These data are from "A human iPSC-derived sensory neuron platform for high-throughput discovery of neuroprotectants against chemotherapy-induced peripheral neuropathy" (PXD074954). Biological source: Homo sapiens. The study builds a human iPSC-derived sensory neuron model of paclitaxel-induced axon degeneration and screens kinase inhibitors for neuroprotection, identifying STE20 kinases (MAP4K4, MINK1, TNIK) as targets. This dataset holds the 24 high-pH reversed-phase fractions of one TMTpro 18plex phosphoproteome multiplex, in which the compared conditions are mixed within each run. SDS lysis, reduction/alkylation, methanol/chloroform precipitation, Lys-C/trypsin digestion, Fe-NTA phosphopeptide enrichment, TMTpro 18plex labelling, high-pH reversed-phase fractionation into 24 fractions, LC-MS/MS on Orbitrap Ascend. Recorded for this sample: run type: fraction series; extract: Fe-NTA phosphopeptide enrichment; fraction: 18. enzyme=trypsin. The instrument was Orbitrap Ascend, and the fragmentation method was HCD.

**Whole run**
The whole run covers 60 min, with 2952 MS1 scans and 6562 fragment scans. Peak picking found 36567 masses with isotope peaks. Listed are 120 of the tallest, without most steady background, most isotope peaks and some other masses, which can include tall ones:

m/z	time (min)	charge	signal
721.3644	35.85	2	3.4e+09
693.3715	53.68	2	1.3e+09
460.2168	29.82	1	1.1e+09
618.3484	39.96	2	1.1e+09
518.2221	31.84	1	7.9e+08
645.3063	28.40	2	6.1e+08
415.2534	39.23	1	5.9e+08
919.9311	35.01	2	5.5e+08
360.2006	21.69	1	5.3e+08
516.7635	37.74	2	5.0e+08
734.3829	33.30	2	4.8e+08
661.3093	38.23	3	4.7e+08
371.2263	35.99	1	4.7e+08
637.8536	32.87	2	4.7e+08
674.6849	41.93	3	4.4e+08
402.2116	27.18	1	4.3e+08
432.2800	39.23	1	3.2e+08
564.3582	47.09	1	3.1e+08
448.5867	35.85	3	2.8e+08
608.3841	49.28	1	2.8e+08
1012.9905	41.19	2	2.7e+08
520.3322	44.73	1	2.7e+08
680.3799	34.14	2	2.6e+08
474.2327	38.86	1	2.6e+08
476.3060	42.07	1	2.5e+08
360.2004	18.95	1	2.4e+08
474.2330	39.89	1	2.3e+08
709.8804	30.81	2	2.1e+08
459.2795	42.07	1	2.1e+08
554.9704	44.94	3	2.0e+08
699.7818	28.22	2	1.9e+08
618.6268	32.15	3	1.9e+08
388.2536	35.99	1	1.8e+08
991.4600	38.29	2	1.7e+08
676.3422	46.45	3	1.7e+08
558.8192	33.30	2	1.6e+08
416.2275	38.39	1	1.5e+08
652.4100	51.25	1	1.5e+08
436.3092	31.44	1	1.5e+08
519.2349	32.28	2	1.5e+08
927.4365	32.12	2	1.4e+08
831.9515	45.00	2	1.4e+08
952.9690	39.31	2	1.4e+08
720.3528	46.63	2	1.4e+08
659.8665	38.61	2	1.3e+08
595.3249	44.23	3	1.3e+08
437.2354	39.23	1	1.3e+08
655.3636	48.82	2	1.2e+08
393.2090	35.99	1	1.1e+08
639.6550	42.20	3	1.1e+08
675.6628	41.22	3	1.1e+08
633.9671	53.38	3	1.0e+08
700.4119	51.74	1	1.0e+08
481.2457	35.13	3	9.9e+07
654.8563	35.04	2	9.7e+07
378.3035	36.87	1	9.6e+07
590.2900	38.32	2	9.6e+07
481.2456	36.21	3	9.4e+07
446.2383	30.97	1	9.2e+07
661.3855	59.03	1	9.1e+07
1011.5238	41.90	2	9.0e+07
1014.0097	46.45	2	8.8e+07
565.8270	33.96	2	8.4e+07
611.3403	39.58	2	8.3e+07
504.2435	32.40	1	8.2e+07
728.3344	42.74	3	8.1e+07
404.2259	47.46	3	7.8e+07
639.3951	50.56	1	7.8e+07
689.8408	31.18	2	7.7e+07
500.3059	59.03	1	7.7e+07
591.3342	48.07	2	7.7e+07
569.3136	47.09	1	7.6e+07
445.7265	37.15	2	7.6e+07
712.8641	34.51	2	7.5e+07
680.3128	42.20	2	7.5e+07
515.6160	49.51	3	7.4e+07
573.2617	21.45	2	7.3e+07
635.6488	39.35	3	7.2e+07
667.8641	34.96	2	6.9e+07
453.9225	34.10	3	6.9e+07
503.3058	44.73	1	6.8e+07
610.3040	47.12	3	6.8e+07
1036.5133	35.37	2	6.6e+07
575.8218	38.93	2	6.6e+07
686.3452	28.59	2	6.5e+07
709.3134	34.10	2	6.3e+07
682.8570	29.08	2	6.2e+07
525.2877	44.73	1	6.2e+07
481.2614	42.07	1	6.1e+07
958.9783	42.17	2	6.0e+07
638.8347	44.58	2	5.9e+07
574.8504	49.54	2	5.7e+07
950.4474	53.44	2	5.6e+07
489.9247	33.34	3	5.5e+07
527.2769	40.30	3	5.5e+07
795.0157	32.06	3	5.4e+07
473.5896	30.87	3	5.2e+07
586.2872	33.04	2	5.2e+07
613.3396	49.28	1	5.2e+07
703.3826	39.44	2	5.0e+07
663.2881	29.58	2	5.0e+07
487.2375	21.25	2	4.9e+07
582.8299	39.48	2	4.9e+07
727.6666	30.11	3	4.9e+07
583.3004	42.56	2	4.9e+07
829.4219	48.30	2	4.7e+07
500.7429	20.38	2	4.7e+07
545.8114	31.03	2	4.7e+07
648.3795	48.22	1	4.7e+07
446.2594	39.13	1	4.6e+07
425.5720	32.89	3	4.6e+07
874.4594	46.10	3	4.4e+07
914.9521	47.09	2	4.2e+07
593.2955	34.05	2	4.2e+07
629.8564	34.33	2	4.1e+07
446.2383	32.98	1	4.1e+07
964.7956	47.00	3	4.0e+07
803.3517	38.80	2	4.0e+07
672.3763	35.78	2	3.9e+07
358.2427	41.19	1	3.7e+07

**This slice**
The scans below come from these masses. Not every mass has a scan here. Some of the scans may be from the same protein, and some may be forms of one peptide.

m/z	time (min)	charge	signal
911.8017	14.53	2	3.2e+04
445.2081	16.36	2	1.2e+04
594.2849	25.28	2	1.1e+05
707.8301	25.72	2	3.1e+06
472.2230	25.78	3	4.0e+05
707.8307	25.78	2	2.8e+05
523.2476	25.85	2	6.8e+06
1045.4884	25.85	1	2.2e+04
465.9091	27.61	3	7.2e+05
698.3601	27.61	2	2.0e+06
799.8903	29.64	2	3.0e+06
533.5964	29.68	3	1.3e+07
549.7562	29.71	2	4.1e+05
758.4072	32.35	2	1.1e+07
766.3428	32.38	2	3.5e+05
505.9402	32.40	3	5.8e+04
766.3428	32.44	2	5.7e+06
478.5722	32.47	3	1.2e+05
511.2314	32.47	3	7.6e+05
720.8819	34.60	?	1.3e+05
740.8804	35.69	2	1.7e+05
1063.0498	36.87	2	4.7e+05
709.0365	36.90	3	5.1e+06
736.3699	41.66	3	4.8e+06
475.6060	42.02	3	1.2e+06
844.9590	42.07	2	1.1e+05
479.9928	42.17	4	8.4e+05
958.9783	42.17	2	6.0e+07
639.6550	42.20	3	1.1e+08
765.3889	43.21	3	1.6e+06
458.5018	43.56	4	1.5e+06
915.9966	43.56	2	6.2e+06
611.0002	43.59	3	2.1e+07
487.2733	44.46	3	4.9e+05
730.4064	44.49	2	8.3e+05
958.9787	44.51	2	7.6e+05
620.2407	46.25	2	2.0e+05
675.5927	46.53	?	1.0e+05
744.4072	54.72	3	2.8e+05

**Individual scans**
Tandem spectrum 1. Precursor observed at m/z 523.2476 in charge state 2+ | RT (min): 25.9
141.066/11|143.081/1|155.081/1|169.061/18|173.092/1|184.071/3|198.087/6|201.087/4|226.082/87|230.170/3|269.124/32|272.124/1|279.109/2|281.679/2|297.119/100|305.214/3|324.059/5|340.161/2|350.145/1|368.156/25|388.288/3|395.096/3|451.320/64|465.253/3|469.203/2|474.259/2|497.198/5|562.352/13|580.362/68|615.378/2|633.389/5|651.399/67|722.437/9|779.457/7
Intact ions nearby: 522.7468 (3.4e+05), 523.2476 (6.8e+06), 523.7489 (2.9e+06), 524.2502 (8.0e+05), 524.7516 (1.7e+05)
Peptide: (ac)-S(ph)GGAAEK(tmtpro)
Certainty: near certain
From: Serine/threonine-protein kinase WNK1 (WNK1, Q9H4A3)
Marked peaks:
ion	m/z
int. AA	143.081
b2-H3PO4	169.061
int. AE-CO	173.092
int. AE	201.087
b3-H3PO4	226.082
int. AAE	272.124
b4-H3PO4	297.119
intact tag	305.214
b3	324.059
b5-H3PO4	368.156
b4	395.096
y1	451.320
prec-H3PO4++	474.259
b6-H3PO4	497.198
y2-H2O	562.352
y2	580.362
y3-H2O	633.389
y3	651.399
y4	722.437
y5	779.457

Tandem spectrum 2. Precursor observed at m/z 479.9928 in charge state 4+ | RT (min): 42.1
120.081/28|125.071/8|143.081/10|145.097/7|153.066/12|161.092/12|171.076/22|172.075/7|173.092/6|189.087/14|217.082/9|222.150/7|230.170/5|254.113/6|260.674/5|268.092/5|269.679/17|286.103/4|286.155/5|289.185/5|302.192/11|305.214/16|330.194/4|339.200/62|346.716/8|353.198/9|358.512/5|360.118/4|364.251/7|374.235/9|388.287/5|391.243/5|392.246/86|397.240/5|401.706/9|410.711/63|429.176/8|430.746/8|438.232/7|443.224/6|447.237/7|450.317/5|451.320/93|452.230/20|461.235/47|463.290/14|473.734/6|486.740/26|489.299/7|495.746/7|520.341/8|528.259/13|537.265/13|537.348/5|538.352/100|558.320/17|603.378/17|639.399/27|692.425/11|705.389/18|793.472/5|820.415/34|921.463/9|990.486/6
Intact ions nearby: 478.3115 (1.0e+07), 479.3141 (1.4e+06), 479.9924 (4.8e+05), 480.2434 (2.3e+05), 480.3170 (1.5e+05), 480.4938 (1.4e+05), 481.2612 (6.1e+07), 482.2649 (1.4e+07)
Peptide: (tmtpro)-SPS(ph)FDTSTATSK(tmtpro)
Certainty: very likely
From: Protein dispatched homolog 2 (DISP2, A7MBM2)
Marked peaks:
ion	m/z
imm. F	120.081
int. TA-CO	145.097
int. TS-CO	161.092
int. TS-H2O	171.076
int. TA	173.092
int. TS	189.087
int. DT	217.082
y2-H2O++	260.674
y2++	269.679
intact tag	305.214
y4-H2O++	346.716
a1	364.251
b1	392.246
y5-H2O++	397.240
y1	451.320
b2	489.299
y2-H2O	520.341
y2	538.352
b3-H3PO4	558.320
y3	639.399
y4-H2O	692.425
b4-H3PO4	705.389
y5-H2O	793.472
b5-H3PO4	820.415
b6-H3PO4	921.463

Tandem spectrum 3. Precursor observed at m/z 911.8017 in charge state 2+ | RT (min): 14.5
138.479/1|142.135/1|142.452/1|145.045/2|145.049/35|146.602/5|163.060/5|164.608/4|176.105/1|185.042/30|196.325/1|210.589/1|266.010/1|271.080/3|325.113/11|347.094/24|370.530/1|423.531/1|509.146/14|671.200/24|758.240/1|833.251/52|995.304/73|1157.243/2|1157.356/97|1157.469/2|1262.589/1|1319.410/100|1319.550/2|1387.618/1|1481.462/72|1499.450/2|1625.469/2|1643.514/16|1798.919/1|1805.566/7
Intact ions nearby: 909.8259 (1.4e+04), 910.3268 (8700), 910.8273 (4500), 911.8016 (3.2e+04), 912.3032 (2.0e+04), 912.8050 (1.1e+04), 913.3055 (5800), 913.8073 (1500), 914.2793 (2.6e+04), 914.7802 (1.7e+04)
Peptide: no reliable match

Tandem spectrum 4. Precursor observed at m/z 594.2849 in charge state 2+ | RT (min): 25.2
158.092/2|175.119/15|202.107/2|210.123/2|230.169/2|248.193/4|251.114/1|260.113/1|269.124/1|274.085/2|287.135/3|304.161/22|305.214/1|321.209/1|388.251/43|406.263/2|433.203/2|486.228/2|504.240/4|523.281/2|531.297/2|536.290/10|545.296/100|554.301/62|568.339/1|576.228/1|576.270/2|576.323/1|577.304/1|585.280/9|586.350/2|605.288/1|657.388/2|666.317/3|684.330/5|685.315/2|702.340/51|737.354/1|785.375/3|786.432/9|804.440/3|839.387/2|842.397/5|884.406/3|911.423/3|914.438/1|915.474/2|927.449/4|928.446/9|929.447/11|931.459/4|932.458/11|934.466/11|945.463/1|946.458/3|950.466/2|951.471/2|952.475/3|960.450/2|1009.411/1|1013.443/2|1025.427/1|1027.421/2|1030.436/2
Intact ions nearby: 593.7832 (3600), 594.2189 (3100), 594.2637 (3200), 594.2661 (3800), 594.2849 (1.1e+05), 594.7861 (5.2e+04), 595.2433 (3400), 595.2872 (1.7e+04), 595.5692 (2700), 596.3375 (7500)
Peptide: (tmtpro)-T(ph)PTAEER
Certainty: near certain
From: Alpha-ketoglutarate-dependent dioxygenase FTO (FTO, Q9C0B1)
Marked peaks:
ion	m/z
y1-NH3	158.092
y1	175.119
y2-NH3	287.135
y2	304.161
intact tag	305.214
y3	433.203
b1	486.228
y4	504.240
prec-H3PO4++	545.296
prec-H2O++	585.280
b3-H3PO4	586.350
y5	605.288
b4-H3PO4	657.388
b3-H2O	666.317
b3	684.330
y6-NH3	685.315
y6	702.340
b4-H2O	737.354
b5-H3PO4	786.432
b5	884.406
b6-H3PO4	915.474
b6	1013.443

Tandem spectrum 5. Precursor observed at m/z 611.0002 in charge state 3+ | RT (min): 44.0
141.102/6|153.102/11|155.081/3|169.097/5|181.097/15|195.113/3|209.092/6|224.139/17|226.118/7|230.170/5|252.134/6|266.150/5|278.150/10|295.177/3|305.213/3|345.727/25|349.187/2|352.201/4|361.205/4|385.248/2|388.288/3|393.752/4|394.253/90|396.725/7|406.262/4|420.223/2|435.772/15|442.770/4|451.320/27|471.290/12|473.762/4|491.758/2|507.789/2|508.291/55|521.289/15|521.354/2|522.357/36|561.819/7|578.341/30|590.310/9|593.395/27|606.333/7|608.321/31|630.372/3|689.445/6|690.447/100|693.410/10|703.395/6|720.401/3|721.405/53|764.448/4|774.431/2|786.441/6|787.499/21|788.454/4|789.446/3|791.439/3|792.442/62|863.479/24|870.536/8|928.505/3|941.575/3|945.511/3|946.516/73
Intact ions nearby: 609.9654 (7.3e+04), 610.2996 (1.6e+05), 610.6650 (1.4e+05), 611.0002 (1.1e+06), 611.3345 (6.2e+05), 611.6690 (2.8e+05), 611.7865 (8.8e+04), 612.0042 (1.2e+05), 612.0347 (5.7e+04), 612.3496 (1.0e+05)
Peptide: (tmtpro)-TDSLAAT(ph)PPAAK(tmtpro)
Certainty: near certain
From: Insulin receptor substrate 2 (IRS2, Q9Y4H2)
Marked peaks:
ion	m/z
int. PA-CO	141.102
int. PA	169.097
int. PP	195.113
int. PPA	266.150
intact tag	305.213
y4++	345.727
y5++	394.253
b1	406.262
y6-H3PO4++	435.772
y1	451.320
y7-H3PO4++	471.290
b2	521.289
y2	522.357
prec-H3PO4+++	578.341
b3-H2O	590.310
y3	593.395
b3	608.321
y4	690.447
a4	693.410
b4-H2O	703.395
b4	721.405
a5	764.448
b5-H2O	774.431
y5	787.499
b5	792.442
b6	863.479
y6-H3PO4	870.536
y7-H3PO4	941.575
b7-H3PO4	946.516

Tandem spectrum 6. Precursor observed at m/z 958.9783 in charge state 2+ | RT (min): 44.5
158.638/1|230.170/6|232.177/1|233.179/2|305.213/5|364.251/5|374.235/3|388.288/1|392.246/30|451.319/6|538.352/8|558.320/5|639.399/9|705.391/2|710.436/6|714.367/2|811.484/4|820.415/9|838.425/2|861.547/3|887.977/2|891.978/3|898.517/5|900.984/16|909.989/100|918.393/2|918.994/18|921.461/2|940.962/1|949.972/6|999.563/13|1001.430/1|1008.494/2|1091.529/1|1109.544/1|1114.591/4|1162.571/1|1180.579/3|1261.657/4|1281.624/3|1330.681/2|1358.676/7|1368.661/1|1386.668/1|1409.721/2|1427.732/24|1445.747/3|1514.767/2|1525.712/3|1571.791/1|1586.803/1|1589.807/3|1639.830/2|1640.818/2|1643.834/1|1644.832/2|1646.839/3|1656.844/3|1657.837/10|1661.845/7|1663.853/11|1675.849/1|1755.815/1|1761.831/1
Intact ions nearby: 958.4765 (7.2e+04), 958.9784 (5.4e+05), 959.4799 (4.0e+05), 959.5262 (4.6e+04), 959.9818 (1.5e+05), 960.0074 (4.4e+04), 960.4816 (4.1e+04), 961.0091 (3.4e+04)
Same neutral mass as scan 2, at another charge, but 2 min later. The peaks in common include that scan's b1, y1, y2 and y3.
Peptide: (tmtpro)-SPS(ph)FDTSTATSK(tmtpro)
Certainty: near certain
From: Protein dispatched homolog 2 (DISP2, A7MBM2)
Marked peaks:
ion	m/z
intact tag	305.213
a1	364.251
b1	392.246
y1	451.319
y2	538.352
b3-H3PO4	558.320
y3	639.399
b4-H3PO4	705.391
y4	710.436
y11-H3PO4++	714.367
y5	811.484
b5-H3PO4	820.415
y6	898.517
prec-H3PO4++	909.989
b5	918.393
b6-H3PO4	921.461
prec-H2O++	949.972
y7	999.563
b6-H2O	1001.430
b7-H3PO4	1008.494
b8-H3PO4	1109.544
y8	1114.591
b9-H3PO4	1180.579
y9	1261.657
b10-H3PO4	1281.624
y10-H3PO4	1330.681
b11-H3PO4	1368.661
y11-H3PO4	1427.732
y11	1525.712

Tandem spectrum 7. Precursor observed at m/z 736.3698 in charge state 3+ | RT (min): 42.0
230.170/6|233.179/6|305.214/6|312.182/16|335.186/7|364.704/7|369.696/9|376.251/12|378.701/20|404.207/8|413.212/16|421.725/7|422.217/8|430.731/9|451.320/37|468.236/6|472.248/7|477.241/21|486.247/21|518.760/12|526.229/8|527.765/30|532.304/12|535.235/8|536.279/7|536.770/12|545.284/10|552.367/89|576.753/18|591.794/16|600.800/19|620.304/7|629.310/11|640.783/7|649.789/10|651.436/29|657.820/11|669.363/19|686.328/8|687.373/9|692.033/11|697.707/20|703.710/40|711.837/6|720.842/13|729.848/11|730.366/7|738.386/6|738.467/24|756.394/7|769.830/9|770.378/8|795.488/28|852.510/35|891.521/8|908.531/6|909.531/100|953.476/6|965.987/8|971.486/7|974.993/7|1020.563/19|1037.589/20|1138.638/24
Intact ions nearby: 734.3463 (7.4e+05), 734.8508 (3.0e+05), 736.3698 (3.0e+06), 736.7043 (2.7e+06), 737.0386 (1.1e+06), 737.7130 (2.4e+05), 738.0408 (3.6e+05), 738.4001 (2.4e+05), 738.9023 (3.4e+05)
Peptide: (tmtpro)-ASS(ph)HSSQTQGGGSVTK(tmtpro)
Certainty: long shot
Not ruled out: (tmtpro)-ASSHS(ph)SQTQGGGSVTK(tmtpro) - long shot; (tmtpro)-AS(ph)SHSSQTQGGGSVTK(tmtpro) - long shot
Positional isomers that this scan does not fully resolve.
From: Prelamin-A/C (LMNA, P02545)
Marked peaks for the leading candidate:
ion	m/z
intact tag	305.214
b4-H3PO4++	335.186
b1	376.251
b5-H3PO4++	378.701
b6-H3PO4++	422.217
y1	451.320
b7-H3PO4++	486.247
b7-H2O++	526.229
b3-H3PO4	532.304
b7++	535.235
b8-H3PO4++	536.770
y2	552.367
b8-H2O++	576.753
b9-H3PO4++	600.800
b10-H3PO4++	629.310
b9-H2O++	640.783
b9++	649.789
y3	651.436
b11-H3PO4++	657.820
b4-H3PO4	669.363
b12-H3PO4++	686.328
prec-H3PO4+++	703.710
b13-H3PO4++	729.848
prec-H2O+++	730.366
y4	738.467
b5-H3PO4	756.394
b13-H2O++	769.830
y5	795.488
y6	852.510
y7-H2O	891.521
y7	909.531
b7-H3PO4	971.486
y8-NH3	1020.563
y8	1037.589
y9	1138.638

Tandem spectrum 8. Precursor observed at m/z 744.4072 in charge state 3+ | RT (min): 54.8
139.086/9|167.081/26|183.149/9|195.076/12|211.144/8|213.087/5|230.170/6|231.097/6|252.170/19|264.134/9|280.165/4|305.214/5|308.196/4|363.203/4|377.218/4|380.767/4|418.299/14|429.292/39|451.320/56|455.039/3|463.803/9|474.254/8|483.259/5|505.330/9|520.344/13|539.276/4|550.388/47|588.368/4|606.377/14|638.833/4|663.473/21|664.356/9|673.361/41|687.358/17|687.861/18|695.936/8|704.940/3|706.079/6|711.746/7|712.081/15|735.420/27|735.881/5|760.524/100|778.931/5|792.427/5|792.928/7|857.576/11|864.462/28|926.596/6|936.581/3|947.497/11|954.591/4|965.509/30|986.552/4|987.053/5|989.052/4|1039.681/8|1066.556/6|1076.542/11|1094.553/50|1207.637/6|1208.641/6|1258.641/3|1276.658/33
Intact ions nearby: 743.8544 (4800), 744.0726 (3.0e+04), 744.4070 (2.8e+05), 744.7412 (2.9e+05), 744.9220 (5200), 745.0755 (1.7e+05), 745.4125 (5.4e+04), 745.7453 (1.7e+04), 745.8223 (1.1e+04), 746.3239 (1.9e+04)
Peptide: (tmtpro)-LSTEETEIS(ph)PPLVK(tmtpro)
Certainty: near certain
From: Synphilin-1 (SNCAIP, Q9Y6H5)
Marked peaks:
ion	m/z
int. PL-CO	183.149
int. PL	211.144
int. TE-H2O	213.087
int. TE	231.097
intact tag	305.214
int. PPL	308.196
y4++	380.767
b1	418.299
y5++	429.292
y1	451.320
y6-H3PO4++	463.803
b2	505.330
y7-H3PO4++	520.344
y2	550.388
b3-H2O	588.368
b3	606.377
y3	663.473
prec-H3PO4+++	711.746
prec-H3PO4+++ M+1	712.081
b4	735.420
y4	760.524
y5	857.576
b5	864.462
y6-H3PO4	926.596
b6-H2O	947.497
b6	965.509
y7-H3PO4	1039.681
a7	1066.556
b7-H2O	1076.542
b7	1094.553
b8	1207.637
b8 M+1	1208.641
b9-H3PO4	1276.658

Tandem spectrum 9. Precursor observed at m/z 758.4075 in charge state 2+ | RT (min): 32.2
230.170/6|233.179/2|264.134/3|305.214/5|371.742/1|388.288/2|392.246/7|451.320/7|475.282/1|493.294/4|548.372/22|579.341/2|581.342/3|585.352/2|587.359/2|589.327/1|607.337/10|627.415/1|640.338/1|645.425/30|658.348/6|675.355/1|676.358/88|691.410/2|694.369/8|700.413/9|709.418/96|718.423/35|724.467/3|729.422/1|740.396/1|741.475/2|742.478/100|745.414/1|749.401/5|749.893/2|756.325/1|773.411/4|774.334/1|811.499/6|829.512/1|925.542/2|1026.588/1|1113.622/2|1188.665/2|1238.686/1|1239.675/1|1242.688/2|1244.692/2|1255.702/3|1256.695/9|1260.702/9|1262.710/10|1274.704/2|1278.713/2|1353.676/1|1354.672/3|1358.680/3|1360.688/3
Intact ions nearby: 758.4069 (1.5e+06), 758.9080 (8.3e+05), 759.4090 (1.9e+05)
Peptide: (tmtpro)-STNS(ph)PPPK(tmtpro)
Certainty: near certain
From: Transcription factor SOX-5 (SOX5, P35711)
Marked peaks:
ion	m/z
intact tag	305.214
y4++	371.742
b1	392.246
y1	451.320
b2-H2O	475.282
b2	493.294
y2	548.372
a3	579.341
b3-H2O	589.327
b3	607.337
y3-H2O	627.415
y3	645.425
b4-H3PO4	676.358
prec-H3PO4++	709.418
y4-H2O	724.467
y4	742.478
prec-H2O++	749.401
prec-NH3++	749.893
b4-H2O	756.325
b5-H3PO4	773.411
b4	774.334
y5-H3PO4	811.499
y6-H3PO4	925.542
y7-H3PO4	1026.588

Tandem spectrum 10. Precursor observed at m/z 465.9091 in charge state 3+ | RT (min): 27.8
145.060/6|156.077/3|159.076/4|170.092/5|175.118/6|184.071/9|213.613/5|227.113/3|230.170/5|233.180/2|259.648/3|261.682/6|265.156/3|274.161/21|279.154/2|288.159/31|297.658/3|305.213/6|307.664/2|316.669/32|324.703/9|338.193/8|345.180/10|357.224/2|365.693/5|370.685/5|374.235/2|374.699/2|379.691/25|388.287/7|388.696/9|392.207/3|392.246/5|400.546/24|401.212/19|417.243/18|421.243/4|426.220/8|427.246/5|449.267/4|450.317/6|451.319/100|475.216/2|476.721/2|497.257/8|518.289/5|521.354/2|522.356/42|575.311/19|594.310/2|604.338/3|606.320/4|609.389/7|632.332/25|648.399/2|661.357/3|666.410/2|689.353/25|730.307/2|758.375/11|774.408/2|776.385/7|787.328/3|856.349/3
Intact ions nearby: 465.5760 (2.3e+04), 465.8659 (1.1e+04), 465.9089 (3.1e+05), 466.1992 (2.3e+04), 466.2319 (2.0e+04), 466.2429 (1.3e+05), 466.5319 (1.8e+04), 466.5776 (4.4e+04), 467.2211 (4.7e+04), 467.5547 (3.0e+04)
Peptide: (tmtpro)-SGS(ph)GGGSAK(tmtpro)
Certainty: near certain
From: Serine/threonine-protein kinase WNK1 (WNK1, Q9H4A3)
Marked peaks:
ion	m/z
int. GS	145.060
int. SA	159.076
y2++	261.682
intact tag	305.213
y4-H2O++	324.703
b1	392.246
b2	449.267
y1	451.319
b3-H3PO4	518.289
y2	522.356
b4-H3PO4	575.311
y3	609.389
b5-H3PO4	632.332
y4-H2O	648.399
y4	666.410
b6-H3PO4	689.353
b5	730.307
b7-H3PO4	776.385
b6	787.328
b7-H2O	856.349

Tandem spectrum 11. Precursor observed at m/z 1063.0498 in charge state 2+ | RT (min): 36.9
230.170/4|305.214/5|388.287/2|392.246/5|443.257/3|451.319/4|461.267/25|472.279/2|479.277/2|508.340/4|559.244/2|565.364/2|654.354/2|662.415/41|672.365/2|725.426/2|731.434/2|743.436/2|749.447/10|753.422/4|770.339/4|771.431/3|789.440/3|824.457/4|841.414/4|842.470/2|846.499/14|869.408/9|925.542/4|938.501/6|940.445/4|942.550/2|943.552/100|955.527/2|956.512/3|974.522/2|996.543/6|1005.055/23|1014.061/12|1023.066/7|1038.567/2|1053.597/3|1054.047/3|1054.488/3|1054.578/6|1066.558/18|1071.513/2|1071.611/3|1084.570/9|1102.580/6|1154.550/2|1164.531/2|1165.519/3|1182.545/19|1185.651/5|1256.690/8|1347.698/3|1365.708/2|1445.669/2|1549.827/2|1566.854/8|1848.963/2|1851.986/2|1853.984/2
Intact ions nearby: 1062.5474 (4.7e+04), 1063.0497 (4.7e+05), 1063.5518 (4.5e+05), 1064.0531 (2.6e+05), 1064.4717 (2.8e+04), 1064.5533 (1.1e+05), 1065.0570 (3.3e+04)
Peptide: (tmtpro)-SS(ph)PNVANQPPSPGGK(tmtpro)
Certainty: near certain
From: Afadin (AFDN, P55196)
Marked peaks:
ion	m/z
intact tag	305.214
b1	392.246
y1	451.319
b2-H3PO4	461.267
y7++	472.279
y2	508.340
b2	559.244
y3	565.364
y4	662.415
b4-H3PO4	672.365
y5-H2O	731.434
y5	749.447
b4	770.339
b5-H3PO4	771.431
a5	841.414
b6-H3PO4	842.470
y6	846.499
b5	869.408
y7-H2O	925.542
b6	940.445
y7	943.552
b7-H3PO4	956.512
prec-H3PO4++	1014.061
y8-H2O	1053.597
prec-H2O++	1054.047
b7	1054.488
y8-NH3	1054.578
y8	1071.611
b8-H3PO4	1084.570
a8	1154.550
b8-H2O	1164.531
b8-NH3	1165.519
b8	1182.545
y9	1185.651
y10	1256.690
b11-H3PO4	1365.708
b11-H2O	1445.669
y13-NH3	1549.827
y13	1566.854

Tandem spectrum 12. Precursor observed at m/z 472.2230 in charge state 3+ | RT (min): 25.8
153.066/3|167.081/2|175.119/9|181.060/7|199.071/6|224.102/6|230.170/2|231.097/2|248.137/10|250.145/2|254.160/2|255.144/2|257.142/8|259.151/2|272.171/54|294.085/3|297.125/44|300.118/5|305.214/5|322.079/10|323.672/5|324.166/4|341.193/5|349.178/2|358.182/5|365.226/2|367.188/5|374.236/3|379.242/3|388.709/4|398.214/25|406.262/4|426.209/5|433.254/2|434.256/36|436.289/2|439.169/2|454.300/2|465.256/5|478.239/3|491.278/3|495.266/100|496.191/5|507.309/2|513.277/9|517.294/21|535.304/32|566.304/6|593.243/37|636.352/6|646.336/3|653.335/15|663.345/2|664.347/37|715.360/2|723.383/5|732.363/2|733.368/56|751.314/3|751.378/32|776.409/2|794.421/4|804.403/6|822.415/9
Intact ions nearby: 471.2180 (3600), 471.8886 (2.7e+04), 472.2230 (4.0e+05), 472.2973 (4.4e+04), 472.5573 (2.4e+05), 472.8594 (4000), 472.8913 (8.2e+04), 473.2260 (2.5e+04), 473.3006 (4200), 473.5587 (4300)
Peptide: (tmtpro)-ETESAPGS(ph)PR
Certainty: near certain
From: La-related protein 1 (LARP1, Q6PKG0)
Marked peaks:
ion	m/z
y1	175.119
int. TE	231.097
y5-H3PO4++	248.137
y2-H2O	254.160
y2-NH3	255.144
y2	272.171
y5++	297.125
intact tag	305.214
int. PGS(ph)	322.079
y3-H3PO4	341.193
y4-H3PO4	398.214
a1	406.262
b1	434.256
y3	439.169
y5-H3PO4	495.266
y4	496.191
a2	507.309
b2-H2O	517.294
b2	535.304
y6-H3PO4	566.304
y5	593.243
a3	636.352
b3-H2O	646.336
y7-H3PO4	653.335
b3	664.347
a4	723.383
b4-H2O	733.368
y7	751.314
b4	751.378
a5	794.421
b5-H2O	804.403
b5	822.415

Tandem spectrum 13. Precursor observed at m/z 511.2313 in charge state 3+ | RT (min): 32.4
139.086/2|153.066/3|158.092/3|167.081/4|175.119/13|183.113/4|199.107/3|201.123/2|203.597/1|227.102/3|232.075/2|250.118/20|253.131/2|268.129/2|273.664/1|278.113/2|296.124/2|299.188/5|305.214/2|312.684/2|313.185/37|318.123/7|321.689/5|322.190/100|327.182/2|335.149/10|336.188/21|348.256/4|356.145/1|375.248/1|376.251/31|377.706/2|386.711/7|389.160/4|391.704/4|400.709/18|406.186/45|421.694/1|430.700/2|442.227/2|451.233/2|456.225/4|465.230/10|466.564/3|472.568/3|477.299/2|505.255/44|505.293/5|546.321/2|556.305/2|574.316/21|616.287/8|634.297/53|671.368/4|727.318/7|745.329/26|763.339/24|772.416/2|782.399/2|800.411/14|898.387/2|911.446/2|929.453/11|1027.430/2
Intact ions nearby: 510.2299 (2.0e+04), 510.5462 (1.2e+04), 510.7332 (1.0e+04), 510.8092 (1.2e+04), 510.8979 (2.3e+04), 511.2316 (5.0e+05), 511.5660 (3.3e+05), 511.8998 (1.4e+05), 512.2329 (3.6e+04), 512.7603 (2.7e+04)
Peptide: (tmtpro)-AES(ph)PEEVAC(cam)R
Certainty: near certain
From: E3 ubiquitin-protein ligase HUWE1 (HUWE1, Q7Z6Z7)
Marked peaks:
ion	m/z
y1-NH3	158.092
y1	175.119
int. PE-CO	199.107
y3++	203.597
int. PE	227.102
int. AC(cam)	232.075
y4++	253.131
intact tag	305.214
y2-NH3	318.123
y2	335.149
a1	348.256
int. PEE	356.145
b1	376.251
y3-NH3	389.160
y3	406.186
y7-H2O++	421.694
y7++	430.700
a2	477.299
y4	505.255
b2	505.293
b3-H3PO4	574.316
y5-H2O	616.287
y5	634.297
b4-H3PO4	671.368
y6-H2O	745.329
y6	763.339
b5-H3PO4	800.411
b5	898.387
b6-H3PO4	929.453
b6	1027.430

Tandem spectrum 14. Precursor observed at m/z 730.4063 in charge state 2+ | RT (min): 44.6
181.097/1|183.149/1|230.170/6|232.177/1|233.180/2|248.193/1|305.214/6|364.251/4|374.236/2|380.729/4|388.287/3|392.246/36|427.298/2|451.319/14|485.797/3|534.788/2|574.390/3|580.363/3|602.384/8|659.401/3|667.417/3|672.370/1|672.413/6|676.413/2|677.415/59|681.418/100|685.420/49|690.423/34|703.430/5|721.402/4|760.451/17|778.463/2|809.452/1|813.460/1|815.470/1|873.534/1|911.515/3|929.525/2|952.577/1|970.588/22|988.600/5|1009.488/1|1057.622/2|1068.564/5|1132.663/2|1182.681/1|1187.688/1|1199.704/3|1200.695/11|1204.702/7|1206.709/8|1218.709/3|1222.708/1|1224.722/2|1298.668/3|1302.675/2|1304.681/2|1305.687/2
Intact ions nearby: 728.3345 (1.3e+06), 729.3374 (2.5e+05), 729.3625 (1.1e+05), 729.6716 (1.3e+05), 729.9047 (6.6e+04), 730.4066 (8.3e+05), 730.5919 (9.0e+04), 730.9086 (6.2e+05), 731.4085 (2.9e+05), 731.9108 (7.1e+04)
Peptide: (tmtpro)-SPLT(ph)PEK(tmtpro)
Certainty: near certain
From: Aldehyde oxidase (AOX1, Q06278) (or a close relative)
Marked peaks:
ion	m/z
intact tag	305.214
a1	364.251
y4-H3PO4++	380.729
b1	392.246
y1	451.319
y6-H3PO4++	485.797
y6++	534.788
a3	574.390
y2	580.363
b3	602.384
y3-H2O	659.401
y3	677.415
prec-H3PO4++	681.418
b4-H3PO4	685.420
prec-H2O++	721.402
y4-H3PO4	760.451
y5-H3PO4	873.534
b6-H3PO4	911.515
y6-H3PO4	970.588
b6	1009.488
y6	1068.564

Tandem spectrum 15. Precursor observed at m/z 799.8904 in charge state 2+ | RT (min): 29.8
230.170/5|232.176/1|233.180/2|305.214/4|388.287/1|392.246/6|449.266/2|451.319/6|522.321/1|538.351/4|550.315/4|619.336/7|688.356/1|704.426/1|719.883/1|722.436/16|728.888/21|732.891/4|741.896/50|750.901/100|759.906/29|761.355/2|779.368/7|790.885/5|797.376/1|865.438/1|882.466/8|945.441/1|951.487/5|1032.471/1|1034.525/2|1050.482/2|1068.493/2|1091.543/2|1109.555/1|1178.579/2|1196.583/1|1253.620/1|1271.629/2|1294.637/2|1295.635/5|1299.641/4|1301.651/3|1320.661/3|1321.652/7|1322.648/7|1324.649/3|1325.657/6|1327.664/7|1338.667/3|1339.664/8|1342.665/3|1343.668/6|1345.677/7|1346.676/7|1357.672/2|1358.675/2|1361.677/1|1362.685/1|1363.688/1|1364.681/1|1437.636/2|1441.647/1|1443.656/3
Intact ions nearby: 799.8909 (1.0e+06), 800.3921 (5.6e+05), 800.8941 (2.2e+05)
Peptide: (tmtpro)-SGTS(ph)C(cam)PSSK(tmtpro)
Certainty: near certain
From: Ubiquitin carboxyl-terminal hydrolase 32 (USP32, Q8NFA0) (or a close relative)
Marked peaks:
ion	m/z
intact tag	305.214
b1	392.246
b2	449.266
y1	451.319
a3	522.321
y2	538.351
b3	550.315
b4-H3PO4	619.336
y4-H2O	704.426
y4	722.436
prec-H3PO4++	750.901
b5-H3PO4	779.368
prec-H2O++	790.885
y5-NH3	865.438
y5	882.466
y6-H3PO4	951.487
b8-H3PO4	1050.482
y8-H3PO4	1109.555

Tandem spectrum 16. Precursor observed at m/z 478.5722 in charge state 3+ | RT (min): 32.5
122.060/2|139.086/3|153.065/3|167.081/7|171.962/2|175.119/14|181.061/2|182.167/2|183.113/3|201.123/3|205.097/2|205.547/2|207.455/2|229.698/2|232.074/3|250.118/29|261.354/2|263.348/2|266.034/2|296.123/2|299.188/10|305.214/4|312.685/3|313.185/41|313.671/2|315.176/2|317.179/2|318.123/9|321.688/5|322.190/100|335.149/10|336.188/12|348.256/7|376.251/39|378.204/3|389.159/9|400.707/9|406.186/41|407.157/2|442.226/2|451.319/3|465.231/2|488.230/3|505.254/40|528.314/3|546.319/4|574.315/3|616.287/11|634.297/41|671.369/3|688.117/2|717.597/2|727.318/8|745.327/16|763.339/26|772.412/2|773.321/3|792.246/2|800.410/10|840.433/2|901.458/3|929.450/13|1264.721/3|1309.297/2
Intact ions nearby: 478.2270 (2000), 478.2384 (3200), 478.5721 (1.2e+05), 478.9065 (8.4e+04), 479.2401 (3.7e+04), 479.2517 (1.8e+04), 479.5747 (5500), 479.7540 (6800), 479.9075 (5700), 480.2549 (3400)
Against scan 13, this peptide measures about 97.98 Da lighter. Shared peaks include scan 13's b1, y1, y2, y3, y4, y5 and y6. Shifted by that mass: scan 13's b5 to 800.410, b6 to 929.450.
Peptide: (tmtpro)-AES(-h2o)PEEVAC(cam)R
Certainty: likely
Not ruled out: (tmtpro)-AE(-h2o)SPEEVAC(cam)R - long shot
Positional isomers that this scan does not fully resolve.
From: E3 ubiquitin-protein ligase HUWE1 (HUWE1, Q7Z6Z7)
Marked peaks for the leading candidate:
ion	m/z
int. S(-h2o)P-CO	139.086
int. S(-h2o)P	167.081
y1	175.119
int. AC(cam)	232.074
int. ES(-h2o)P	296.123
intact tag	305.214
y2-NH3	318.123
y2	335.149
a1	348.256
b1	376.251
y3-NH3	389.159
y3	406.186
y4-NH3	488.230
y4	505.254
a3	546.319
b3	574.315
y5-H2O	616.287
y5	634.297
b4	671.369
y6-H2O	745.327
y6	763.339
a5	772.412
b5	800.410
a6	901.458
b6	929.450

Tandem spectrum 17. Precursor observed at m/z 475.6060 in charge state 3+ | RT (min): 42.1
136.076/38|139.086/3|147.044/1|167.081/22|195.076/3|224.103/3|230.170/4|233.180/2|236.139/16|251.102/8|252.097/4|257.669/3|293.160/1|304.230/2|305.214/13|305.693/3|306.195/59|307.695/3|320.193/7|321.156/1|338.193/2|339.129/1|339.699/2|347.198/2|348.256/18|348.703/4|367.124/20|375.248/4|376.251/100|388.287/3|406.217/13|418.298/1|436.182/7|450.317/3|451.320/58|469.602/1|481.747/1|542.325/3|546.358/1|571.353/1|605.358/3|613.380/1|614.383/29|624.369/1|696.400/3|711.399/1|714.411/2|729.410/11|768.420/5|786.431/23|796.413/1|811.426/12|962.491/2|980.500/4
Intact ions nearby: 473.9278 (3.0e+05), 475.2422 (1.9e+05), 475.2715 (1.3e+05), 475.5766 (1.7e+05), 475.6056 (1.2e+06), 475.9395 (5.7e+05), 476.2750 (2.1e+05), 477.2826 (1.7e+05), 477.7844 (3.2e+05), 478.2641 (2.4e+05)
Peptide: (tmtpro)-APS(-h2o)PGDYK(tmtpro)
Certainty: very likely
From: Protein AF-17 (MLLT6, P55198)
Marked peaks:
ion	m/z
imm. Y	136.076
int. PS(-h2o)-CO	139.086
int. PS(-h2o)	167.081
int. S(-h2o)PG	224.103
intact tag	305.214
y2++	307.695
int. PS(-h2o)PG	321.156
int. S(-h2o)PGD	339.129
a1	348.256
b1	376.251
int. PS(-h2o)PGD	436.182
y1	451.320
prec-H2O+++	469.602
b3	542.325
y2	614.383
b5	696.400
y3-H2O	711.399
y3	729.410
y4-H2O	768.420
y4	786.431
b6	811.426

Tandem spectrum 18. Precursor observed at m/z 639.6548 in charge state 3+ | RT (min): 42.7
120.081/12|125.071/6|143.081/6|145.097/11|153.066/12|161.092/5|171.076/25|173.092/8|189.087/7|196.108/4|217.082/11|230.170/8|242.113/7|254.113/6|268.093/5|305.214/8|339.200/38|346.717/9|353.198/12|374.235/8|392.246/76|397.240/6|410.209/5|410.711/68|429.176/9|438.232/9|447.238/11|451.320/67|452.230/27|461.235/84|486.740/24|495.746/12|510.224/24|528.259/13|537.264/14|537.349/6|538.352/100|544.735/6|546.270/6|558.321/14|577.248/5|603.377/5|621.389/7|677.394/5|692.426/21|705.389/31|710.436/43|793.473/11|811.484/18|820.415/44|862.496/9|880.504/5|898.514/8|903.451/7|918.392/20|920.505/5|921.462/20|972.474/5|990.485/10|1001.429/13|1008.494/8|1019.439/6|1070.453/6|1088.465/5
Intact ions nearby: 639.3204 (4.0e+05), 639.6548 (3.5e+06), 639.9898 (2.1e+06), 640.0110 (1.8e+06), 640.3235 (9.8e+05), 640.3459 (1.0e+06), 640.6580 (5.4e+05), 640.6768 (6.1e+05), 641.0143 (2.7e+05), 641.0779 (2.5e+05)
The same neutral mass as scan 2, at another charge. The peaks in common include scan 2's b1, y1 and y2.
Peptide: (tmtpro)-SPS(ph)FDTSTATSK(tmtpro)
Certainty: very likely
Not ruled out: (tmtpro)-S(ph)PSFDTSTATSK(tmtpro) - long shot
Positional isomers that this scan does not fully resolve.
From: Protein dispatched homolog 2 (DISP2, A7MBM2)
Marked peaks for the leading candidate:
ion	m/z
imm. F	120.081
int. TA-CO	145.097
int. TS-CO	161.092
int. TS-H2O	171.076
int. TA	173.092
int. TS	189.087
int. DT	217.082
intact tag	305.214
y4-H2O++	346.717
b1	392.246
y5-H2O++	397.240
y1	451.320
y2	538.352
b3-H3PO4	558.321
y3-H2O	621.389
y4-H2O	692.426
b4-H3PO4	705.389
y4	710.436
y5-H2O	793.473
y5	811.484
b5-H3PO4	820.415
y6-H2O	880.504
y6	898.514
b5	918.392
b6-H3PO4	921.462
b6-H2O	1001.429
b7-H3PO4	1008.494
b6	1019.439
b7-H2O	1088.465

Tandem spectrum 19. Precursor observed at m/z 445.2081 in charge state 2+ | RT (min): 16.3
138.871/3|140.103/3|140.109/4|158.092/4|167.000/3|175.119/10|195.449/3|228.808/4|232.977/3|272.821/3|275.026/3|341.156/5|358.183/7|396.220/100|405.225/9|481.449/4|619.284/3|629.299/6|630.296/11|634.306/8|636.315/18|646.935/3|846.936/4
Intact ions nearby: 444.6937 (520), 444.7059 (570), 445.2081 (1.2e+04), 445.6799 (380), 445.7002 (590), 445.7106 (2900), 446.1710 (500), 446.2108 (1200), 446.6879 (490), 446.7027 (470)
Peptide: unassigned

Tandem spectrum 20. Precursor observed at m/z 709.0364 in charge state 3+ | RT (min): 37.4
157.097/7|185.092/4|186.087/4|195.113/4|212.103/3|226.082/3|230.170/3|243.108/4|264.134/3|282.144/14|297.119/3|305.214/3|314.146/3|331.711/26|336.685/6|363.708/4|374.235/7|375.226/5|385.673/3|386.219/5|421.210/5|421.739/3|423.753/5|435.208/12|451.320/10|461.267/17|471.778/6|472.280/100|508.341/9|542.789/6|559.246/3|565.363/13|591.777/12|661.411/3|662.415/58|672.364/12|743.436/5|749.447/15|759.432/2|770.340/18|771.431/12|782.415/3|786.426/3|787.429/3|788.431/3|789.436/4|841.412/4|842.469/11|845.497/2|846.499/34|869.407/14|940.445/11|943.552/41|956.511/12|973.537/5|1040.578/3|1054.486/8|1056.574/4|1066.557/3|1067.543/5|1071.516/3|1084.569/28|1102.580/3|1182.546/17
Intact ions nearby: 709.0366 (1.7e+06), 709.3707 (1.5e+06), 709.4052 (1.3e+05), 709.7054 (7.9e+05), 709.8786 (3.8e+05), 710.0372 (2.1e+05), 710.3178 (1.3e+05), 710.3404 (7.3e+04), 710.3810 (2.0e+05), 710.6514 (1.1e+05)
Same neutral mass as scan 11, at another charge and at about the same time. A modification may sit on another residue here, which would move the fragments between the two sites. The peaks in common include scan 11's y1, y2, y3, y4, y5, y6, y7 and y7++.
Peptide: (tmtpro)-S(ph)SPNVANQPPSPGGK(tmtpro)
Certainty: likely
Not ruled out: (tmtpro)-SS(ph)PNVANQPPSPGGK(tmtpro) - long shot
Positional isomers that this scan does not fully resolve.
From: Afadin (AFDN, P55196)
Marked peaks for the leading candidate:
ion	m/z
int. SP-CO	157.097
int. SP	185.092
int. AN	186.087
int. PP	195.113
int. PN	212.103
int. NQ	243.108
int. PPS-H2O	264.134
int. PPS	282.144
intact tag	305.214
int. ANQ	314.146
y4++	331.711
y5++	375.226
y6++	423.753
y1	451.320
b2-H3PO4	461.267
y7++	472.280
y2	508.341
b2	559.246
y3	565.363
y4	662.415
b4-H3PO4	672.364
y5	749.447
b4	770.340
b5-H3PO4	771.431
a5	841.412
b6-H3PO4	842.469
y6	846.499
b5	869.407
b6	940.445
y7	943.552
b7-H3PO4	956.511
b7	1054.486
b8-H3PO4	1084.569
b8	1182.546

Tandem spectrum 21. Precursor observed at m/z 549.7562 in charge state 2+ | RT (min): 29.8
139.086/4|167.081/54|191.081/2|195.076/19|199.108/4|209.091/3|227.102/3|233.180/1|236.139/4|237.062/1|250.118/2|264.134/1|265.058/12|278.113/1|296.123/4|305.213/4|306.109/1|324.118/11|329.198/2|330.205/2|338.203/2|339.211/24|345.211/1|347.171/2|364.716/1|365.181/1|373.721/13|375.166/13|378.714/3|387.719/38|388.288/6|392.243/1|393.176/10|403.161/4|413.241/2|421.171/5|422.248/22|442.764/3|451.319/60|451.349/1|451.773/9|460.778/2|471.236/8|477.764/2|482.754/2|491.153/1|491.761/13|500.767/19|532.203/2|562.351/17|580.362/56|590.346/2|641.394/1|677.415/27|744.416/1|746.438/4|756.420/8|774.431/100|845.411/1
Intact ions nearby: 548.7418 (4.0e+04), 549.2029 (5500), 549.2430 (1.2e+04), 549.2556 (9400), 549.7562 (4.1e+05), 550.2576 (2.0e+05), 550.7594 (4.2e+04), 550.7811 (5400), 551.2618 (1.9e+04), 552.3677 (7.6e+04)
Peptide: none found

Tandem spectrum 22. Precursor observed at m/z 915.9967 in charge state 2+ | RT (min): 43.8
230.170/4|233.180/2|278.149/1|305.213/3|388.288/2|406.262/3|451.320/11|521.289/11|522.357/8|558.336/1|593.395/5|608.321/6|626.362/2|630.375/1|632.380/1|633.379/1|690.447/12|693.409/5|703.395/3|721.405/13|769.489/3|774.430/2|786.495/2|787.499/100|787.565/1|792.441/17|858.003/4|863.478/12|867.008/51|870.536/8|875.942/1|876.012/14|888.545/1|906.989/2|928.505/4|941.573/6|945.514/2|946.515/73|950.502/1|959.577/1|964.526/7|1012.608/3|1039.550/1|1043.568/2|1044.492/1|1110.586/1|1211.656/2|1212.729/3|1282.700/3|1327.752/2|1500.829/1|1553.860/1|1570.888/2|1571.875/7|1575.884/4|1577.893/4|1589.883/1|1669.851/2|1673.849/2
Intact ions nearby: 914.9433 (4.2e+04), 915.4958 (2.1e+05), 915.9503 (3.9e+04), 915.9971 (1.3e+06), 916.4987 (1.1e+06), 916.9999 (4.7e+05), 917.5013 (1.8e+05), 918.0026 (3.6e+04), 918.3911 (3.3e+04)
The same neutral mass as scan 5, at another charge and at about the same time. The peaks in common include that scan's b4, b5, b6, y1, y2, y3, y4 and y5.
Peptide: (tmtpro)-TDSLAAT(ph)PPAAK(tmtpro)
Certainty: near certain
From: Insulin receptor substrate 2 (IRS2, Q9Y4H2)
Marked peaks:
ion	m/z
intact tag	305.213
b1	406.262
y1	451.320
b2	521.289
y2	522.357
y3	593.395
b3	608.321
y4	690.447
a4	693.409
b4-H2O	703.395
b4	721.405
b5-H2O	774.430
y5	787.499
b5	792.441
b6	863.478
prec-H3PO4++	867.008
y6-H3PO4	870.536
prec-H2O++	906.989
y7-H3PO4	941.573
b7-H3PO4	946.515
y6-H2O	950.502
y8-H3PO4	1012.608
y7	1039.550
b8-H3PO4	1043.568
b7	1044.492
y8	1110.586
b10-H3PO4	1211.656
y10-H3PO4	1212.729
b11-H3PO4	1282.700
y11-H3PO4	1327.752

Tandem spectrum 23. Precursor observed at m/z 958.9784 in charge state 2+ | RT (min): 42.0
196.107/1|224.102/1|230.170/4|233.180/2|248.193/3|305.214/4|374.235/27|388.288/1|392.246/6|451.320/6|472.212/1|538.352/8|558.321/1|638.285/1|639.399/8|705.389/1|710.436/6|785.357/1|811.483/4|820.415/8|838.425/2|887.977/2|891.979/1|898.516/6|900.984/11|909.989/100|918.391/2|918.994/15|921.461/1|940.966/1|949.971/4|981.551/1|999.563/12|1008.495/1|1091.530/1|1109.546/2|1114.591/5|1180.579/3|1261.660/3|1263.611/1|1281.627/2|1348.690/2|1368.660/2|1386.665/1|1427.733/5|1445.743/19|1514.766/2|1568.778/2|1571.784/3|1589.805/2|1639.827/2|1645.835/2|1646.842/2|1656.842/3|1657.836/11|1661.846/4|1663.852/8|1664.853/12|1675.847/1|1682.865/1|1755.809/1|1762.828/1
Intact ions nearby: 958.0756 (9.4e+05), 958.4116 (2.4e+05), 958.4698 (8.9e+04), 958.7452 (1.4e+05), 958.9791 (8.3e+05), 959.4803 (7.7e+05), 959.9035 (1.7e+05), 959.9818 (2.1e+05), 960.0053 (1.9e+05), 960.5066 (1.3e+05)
The same neutral mass as scan 2, in a different charge state and at about the same time. A modification may sit on another residue here, which would move the fragments between the two sites. The peaks in common include that scan's y1, y2 and y3.
Peptide: (tmtpro)-S(ph)PSFDTSTATSK(tmtpro)
Certainty: near certain
From: Protein dispatched homolog 2 (DISP2, A7MBM2)
Marked peaks:
ion	m/z
intact tag	305.214
y1	451.320
b1	472.212
y2	538.352
b3-H3PO4	558.321
b3-H2O	638.285
y3	639.399
b4-H3PO4	705.389
y4	710.436
b4-H2O	785.357
y5	811.483
b5-H3PO4	820.415
y6	898.516
prec-H3PO4++	909.989
b5	918.391
b6-H3PO4	921.461
prec-H2O++	949.971
y7-H2O	981.551
y7	999.563
b7-H3PO4	1008.495
b8-H3PO4	1109.546
y8	1114.591
b9-H3PO4	1180.579
y9	1261.660
b10-H3PO4	1281.627
y10	1348.690
b11-H3PO4	1368.660
y11-H2O	1427.733
y11	1445.743

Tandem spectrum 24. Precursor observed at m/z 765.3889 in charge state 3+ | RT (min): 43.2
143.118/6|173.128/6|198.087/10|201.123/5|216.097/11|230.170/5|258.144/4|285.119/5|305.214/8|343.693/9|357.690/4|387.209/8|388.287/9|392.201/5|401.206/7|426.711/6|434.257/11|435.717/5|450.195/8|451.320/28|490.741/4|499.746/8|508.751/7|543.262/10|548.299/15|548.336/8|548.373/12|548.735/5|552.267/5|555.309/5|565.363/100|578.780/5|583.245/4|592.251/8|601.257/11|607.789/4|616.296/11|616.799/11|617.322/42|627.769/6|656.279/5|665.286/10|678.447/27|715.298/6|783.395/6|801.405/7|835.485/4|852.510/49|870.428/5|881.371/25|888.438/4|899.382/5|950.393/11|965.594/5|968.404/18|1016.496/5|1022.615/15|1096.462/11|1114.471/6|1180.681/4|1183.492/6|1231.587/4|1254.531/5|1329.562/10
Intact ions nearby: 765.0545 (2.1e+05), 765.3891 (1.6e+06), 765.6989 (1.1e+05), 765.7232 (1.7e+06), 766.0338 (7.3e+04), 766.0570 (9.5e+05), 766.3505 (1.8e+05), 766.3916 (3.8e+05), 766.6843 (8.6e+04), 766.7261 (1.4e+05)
Peptide: (tmtpro)-ENS(ph)PSSQSAGLSSINK(tmtpro)
Certainty: near certain
From: Zinc finger protein 106 (ZNF106, Q9H2Y7)
Marked peaks:
ion	m/z
int. LS-CO	173.128
int. SQ-H2O	198.087
int. LS	201.123
int. SQ	216.097
int. GLS	258.144
intact tag	305.214
b1	434.257
y1	451.320
b2	548.299
y2-NH3	548.336
y2	565.363
b3-H3PO4	617.322
y3	678.447
b3	715.298
b5-H3PO4	801.405
y5-NH3	835.485
y5	852.510
b5-H2O	881.371
b6-H3PO4	888.438
b5	899.382
y6	965.594
b6-H2O	968.404
b7-H3PO4	1016.496
y7	1022.615
b7-H2O	1096.462
b7	1114.471
y9	1180.681
b8-H2O	1183.492
b10-H3PO4	1231.587
b9-H2O	1254.531
b10	1329.562

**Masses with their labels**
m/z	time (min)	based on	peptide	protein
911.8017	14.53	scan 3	not assigned	-
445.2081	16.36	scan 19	not assigned	-
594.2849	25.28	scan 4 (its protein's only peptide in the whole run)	(tmtpro)-T(ph)PTAEER	FTO (rests on one peptide)
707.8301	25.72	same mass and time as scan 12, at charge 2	(tmtpro)-ETESAPGS(ph)PR	LARP1
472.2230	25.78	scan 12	(tmtpro)-ETESAPGS(ph)PR	LARP1
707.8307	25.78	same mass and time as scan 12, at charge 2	(tmtpro)-ETESAPGS(ph)PR	LARP1
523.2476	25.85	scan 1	(ac)-S(ph)GGAAEK(tmtpro)	WNK1
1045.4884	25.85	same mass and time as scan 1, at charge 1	(ac)-S(ph)GGAAEK(tmtpro)	WNK1
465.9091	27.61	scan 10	(tmtpro)-SGS(ph)GGGSAK(tmtpro)	WNK1
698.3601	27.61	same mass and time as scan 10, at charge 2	(tmtpro)-SGS(ph)GGGSAK(tmtpro)	WNK1
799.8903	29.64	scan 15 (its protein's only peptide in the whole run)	(tmtpro)-SGTS(ph)C(cam)PSSK(tmtpro)	USP32 (or a close relative) (rests on one peptide)
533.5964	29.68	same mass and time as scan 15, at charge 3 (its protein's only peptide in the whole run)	(tmtpro)-SGTS(ph)C(cam)PSSK(tmtpro)	USP32 (or a close relative) (rests on one peptide)
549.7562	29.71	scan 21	not assigned	-
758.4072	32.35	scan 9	(tmtpro)-STNS(ph)PPPK(tmtpro)	SOX5
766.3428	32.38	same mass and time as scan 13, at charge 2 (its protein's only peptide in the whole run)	(tmtpro)-AES(ph)PEEVAC(cam)R	HUWE1 (rests on one peptide)
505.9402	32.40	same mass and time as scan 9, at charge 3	(tmtpro)-STNS(ph)PPPK(tmtpro)	SOX5
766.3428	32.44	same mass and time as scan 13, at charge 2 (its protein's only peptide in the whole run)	(tmtpro)-AES(ph)PEEVAC(cam)R	HUWE1 (rests on one peptide)
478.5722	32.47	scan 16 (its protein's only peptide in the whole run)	(tmtpro)-AES(-h2o)PEEVAC(cam)R (site uncertain)	HUWE1 (rests on one peptide)
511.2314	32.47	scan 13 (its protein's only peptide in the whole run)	(tmtpro)-AES(ph)PEEVAC(cam)R	HUWE1 (rests on one peptide)
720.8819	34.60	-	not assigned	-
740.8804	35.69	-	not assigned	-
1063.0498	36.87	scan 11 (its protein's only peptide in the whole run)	(tmtpro)-SS(ph)PNVANQPPSPGGK(tmtpro)	AFDN (rests on one peptide)
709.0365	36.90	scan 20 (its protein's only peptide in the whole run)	(tmtpro)-S(ph)SPNVANQPPSPGGK(tmtpro) (site uncertain)	AFDN (rests on one peptide)
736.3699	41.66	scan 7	(tmtpro)-ASS(ph)HSSQTQGGGSVTK(tmtpro) (site uncertain)	LMNA
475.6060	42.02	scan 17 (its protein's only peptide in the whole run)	(tmtpro)-APS(-h2o)PGDYK(tmtpro)	MLLT6 (rests on one peptide)
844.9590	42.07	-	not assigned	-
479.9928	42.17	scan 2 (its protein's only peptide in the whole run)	(tmtpro)-SPS(ph)FDTSTATSK(tmtpro)	DISP2 (rests on one peptide)
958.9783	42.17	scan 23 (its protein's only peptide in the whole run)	(tmtpro)-S(ph)PSFDTSTATSK(tmtpro)	DISP2 (rests on one peptide)
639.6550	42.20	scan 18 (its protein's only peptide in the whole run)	(tmtpro)-SPS(ph)FDTSTATSK(tmtpro) (site uncertain)	DISP2 (rests on one peptide)
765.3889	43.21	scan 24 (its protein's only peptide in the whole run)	(tmtpro)-ENS(ph)PSSQSAGLSSINK(tmtpro)	ZNF106 (rests on one peptide)
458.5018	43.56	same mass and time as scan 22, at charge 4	(tmtpro)-TDSLAAT(ph)PPAAK(tmtpro)	IRS2
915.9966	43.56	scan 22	(tmtpro)-TDSLAAT(ph)PPAAK(tmtpro)	IRS2
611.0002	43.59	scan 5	(tmtpro)-TDSLAAT(ph)PPAAK(tmtpro)	IRS2
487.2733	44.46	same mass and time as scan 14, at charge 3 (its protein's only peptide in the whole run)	(tmtpro)-SPLT(ph)PEK(tmtpro)	AOX1 (or a close relative) (rests on one peptide)
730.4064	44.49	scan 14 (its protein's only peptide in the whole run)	(tmtpro)-SPLT(ph)PEK(tmtpro)	AOX1 (or a close relative) (rests on one peptide)
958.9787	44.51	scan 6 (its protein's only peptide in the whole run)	(tmtpro)-SPS(ph)FDTSTATSK(tmtpro)	DISP2 (rests on one peptide)
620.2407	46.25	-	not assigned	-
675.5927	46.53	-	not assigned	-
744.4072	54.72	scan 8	(tmtpro)-LSTEETEIS(ph)PPLVK(tmtpro)	SNCAIP

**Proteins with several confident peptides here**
- Scans 1 and 10: 2 peptides of Serine/threonine-protein kinase WNK1 (WNK1, Q9H4A3). These scans cover residues 2-8 and 183-191 of its 2382 residues.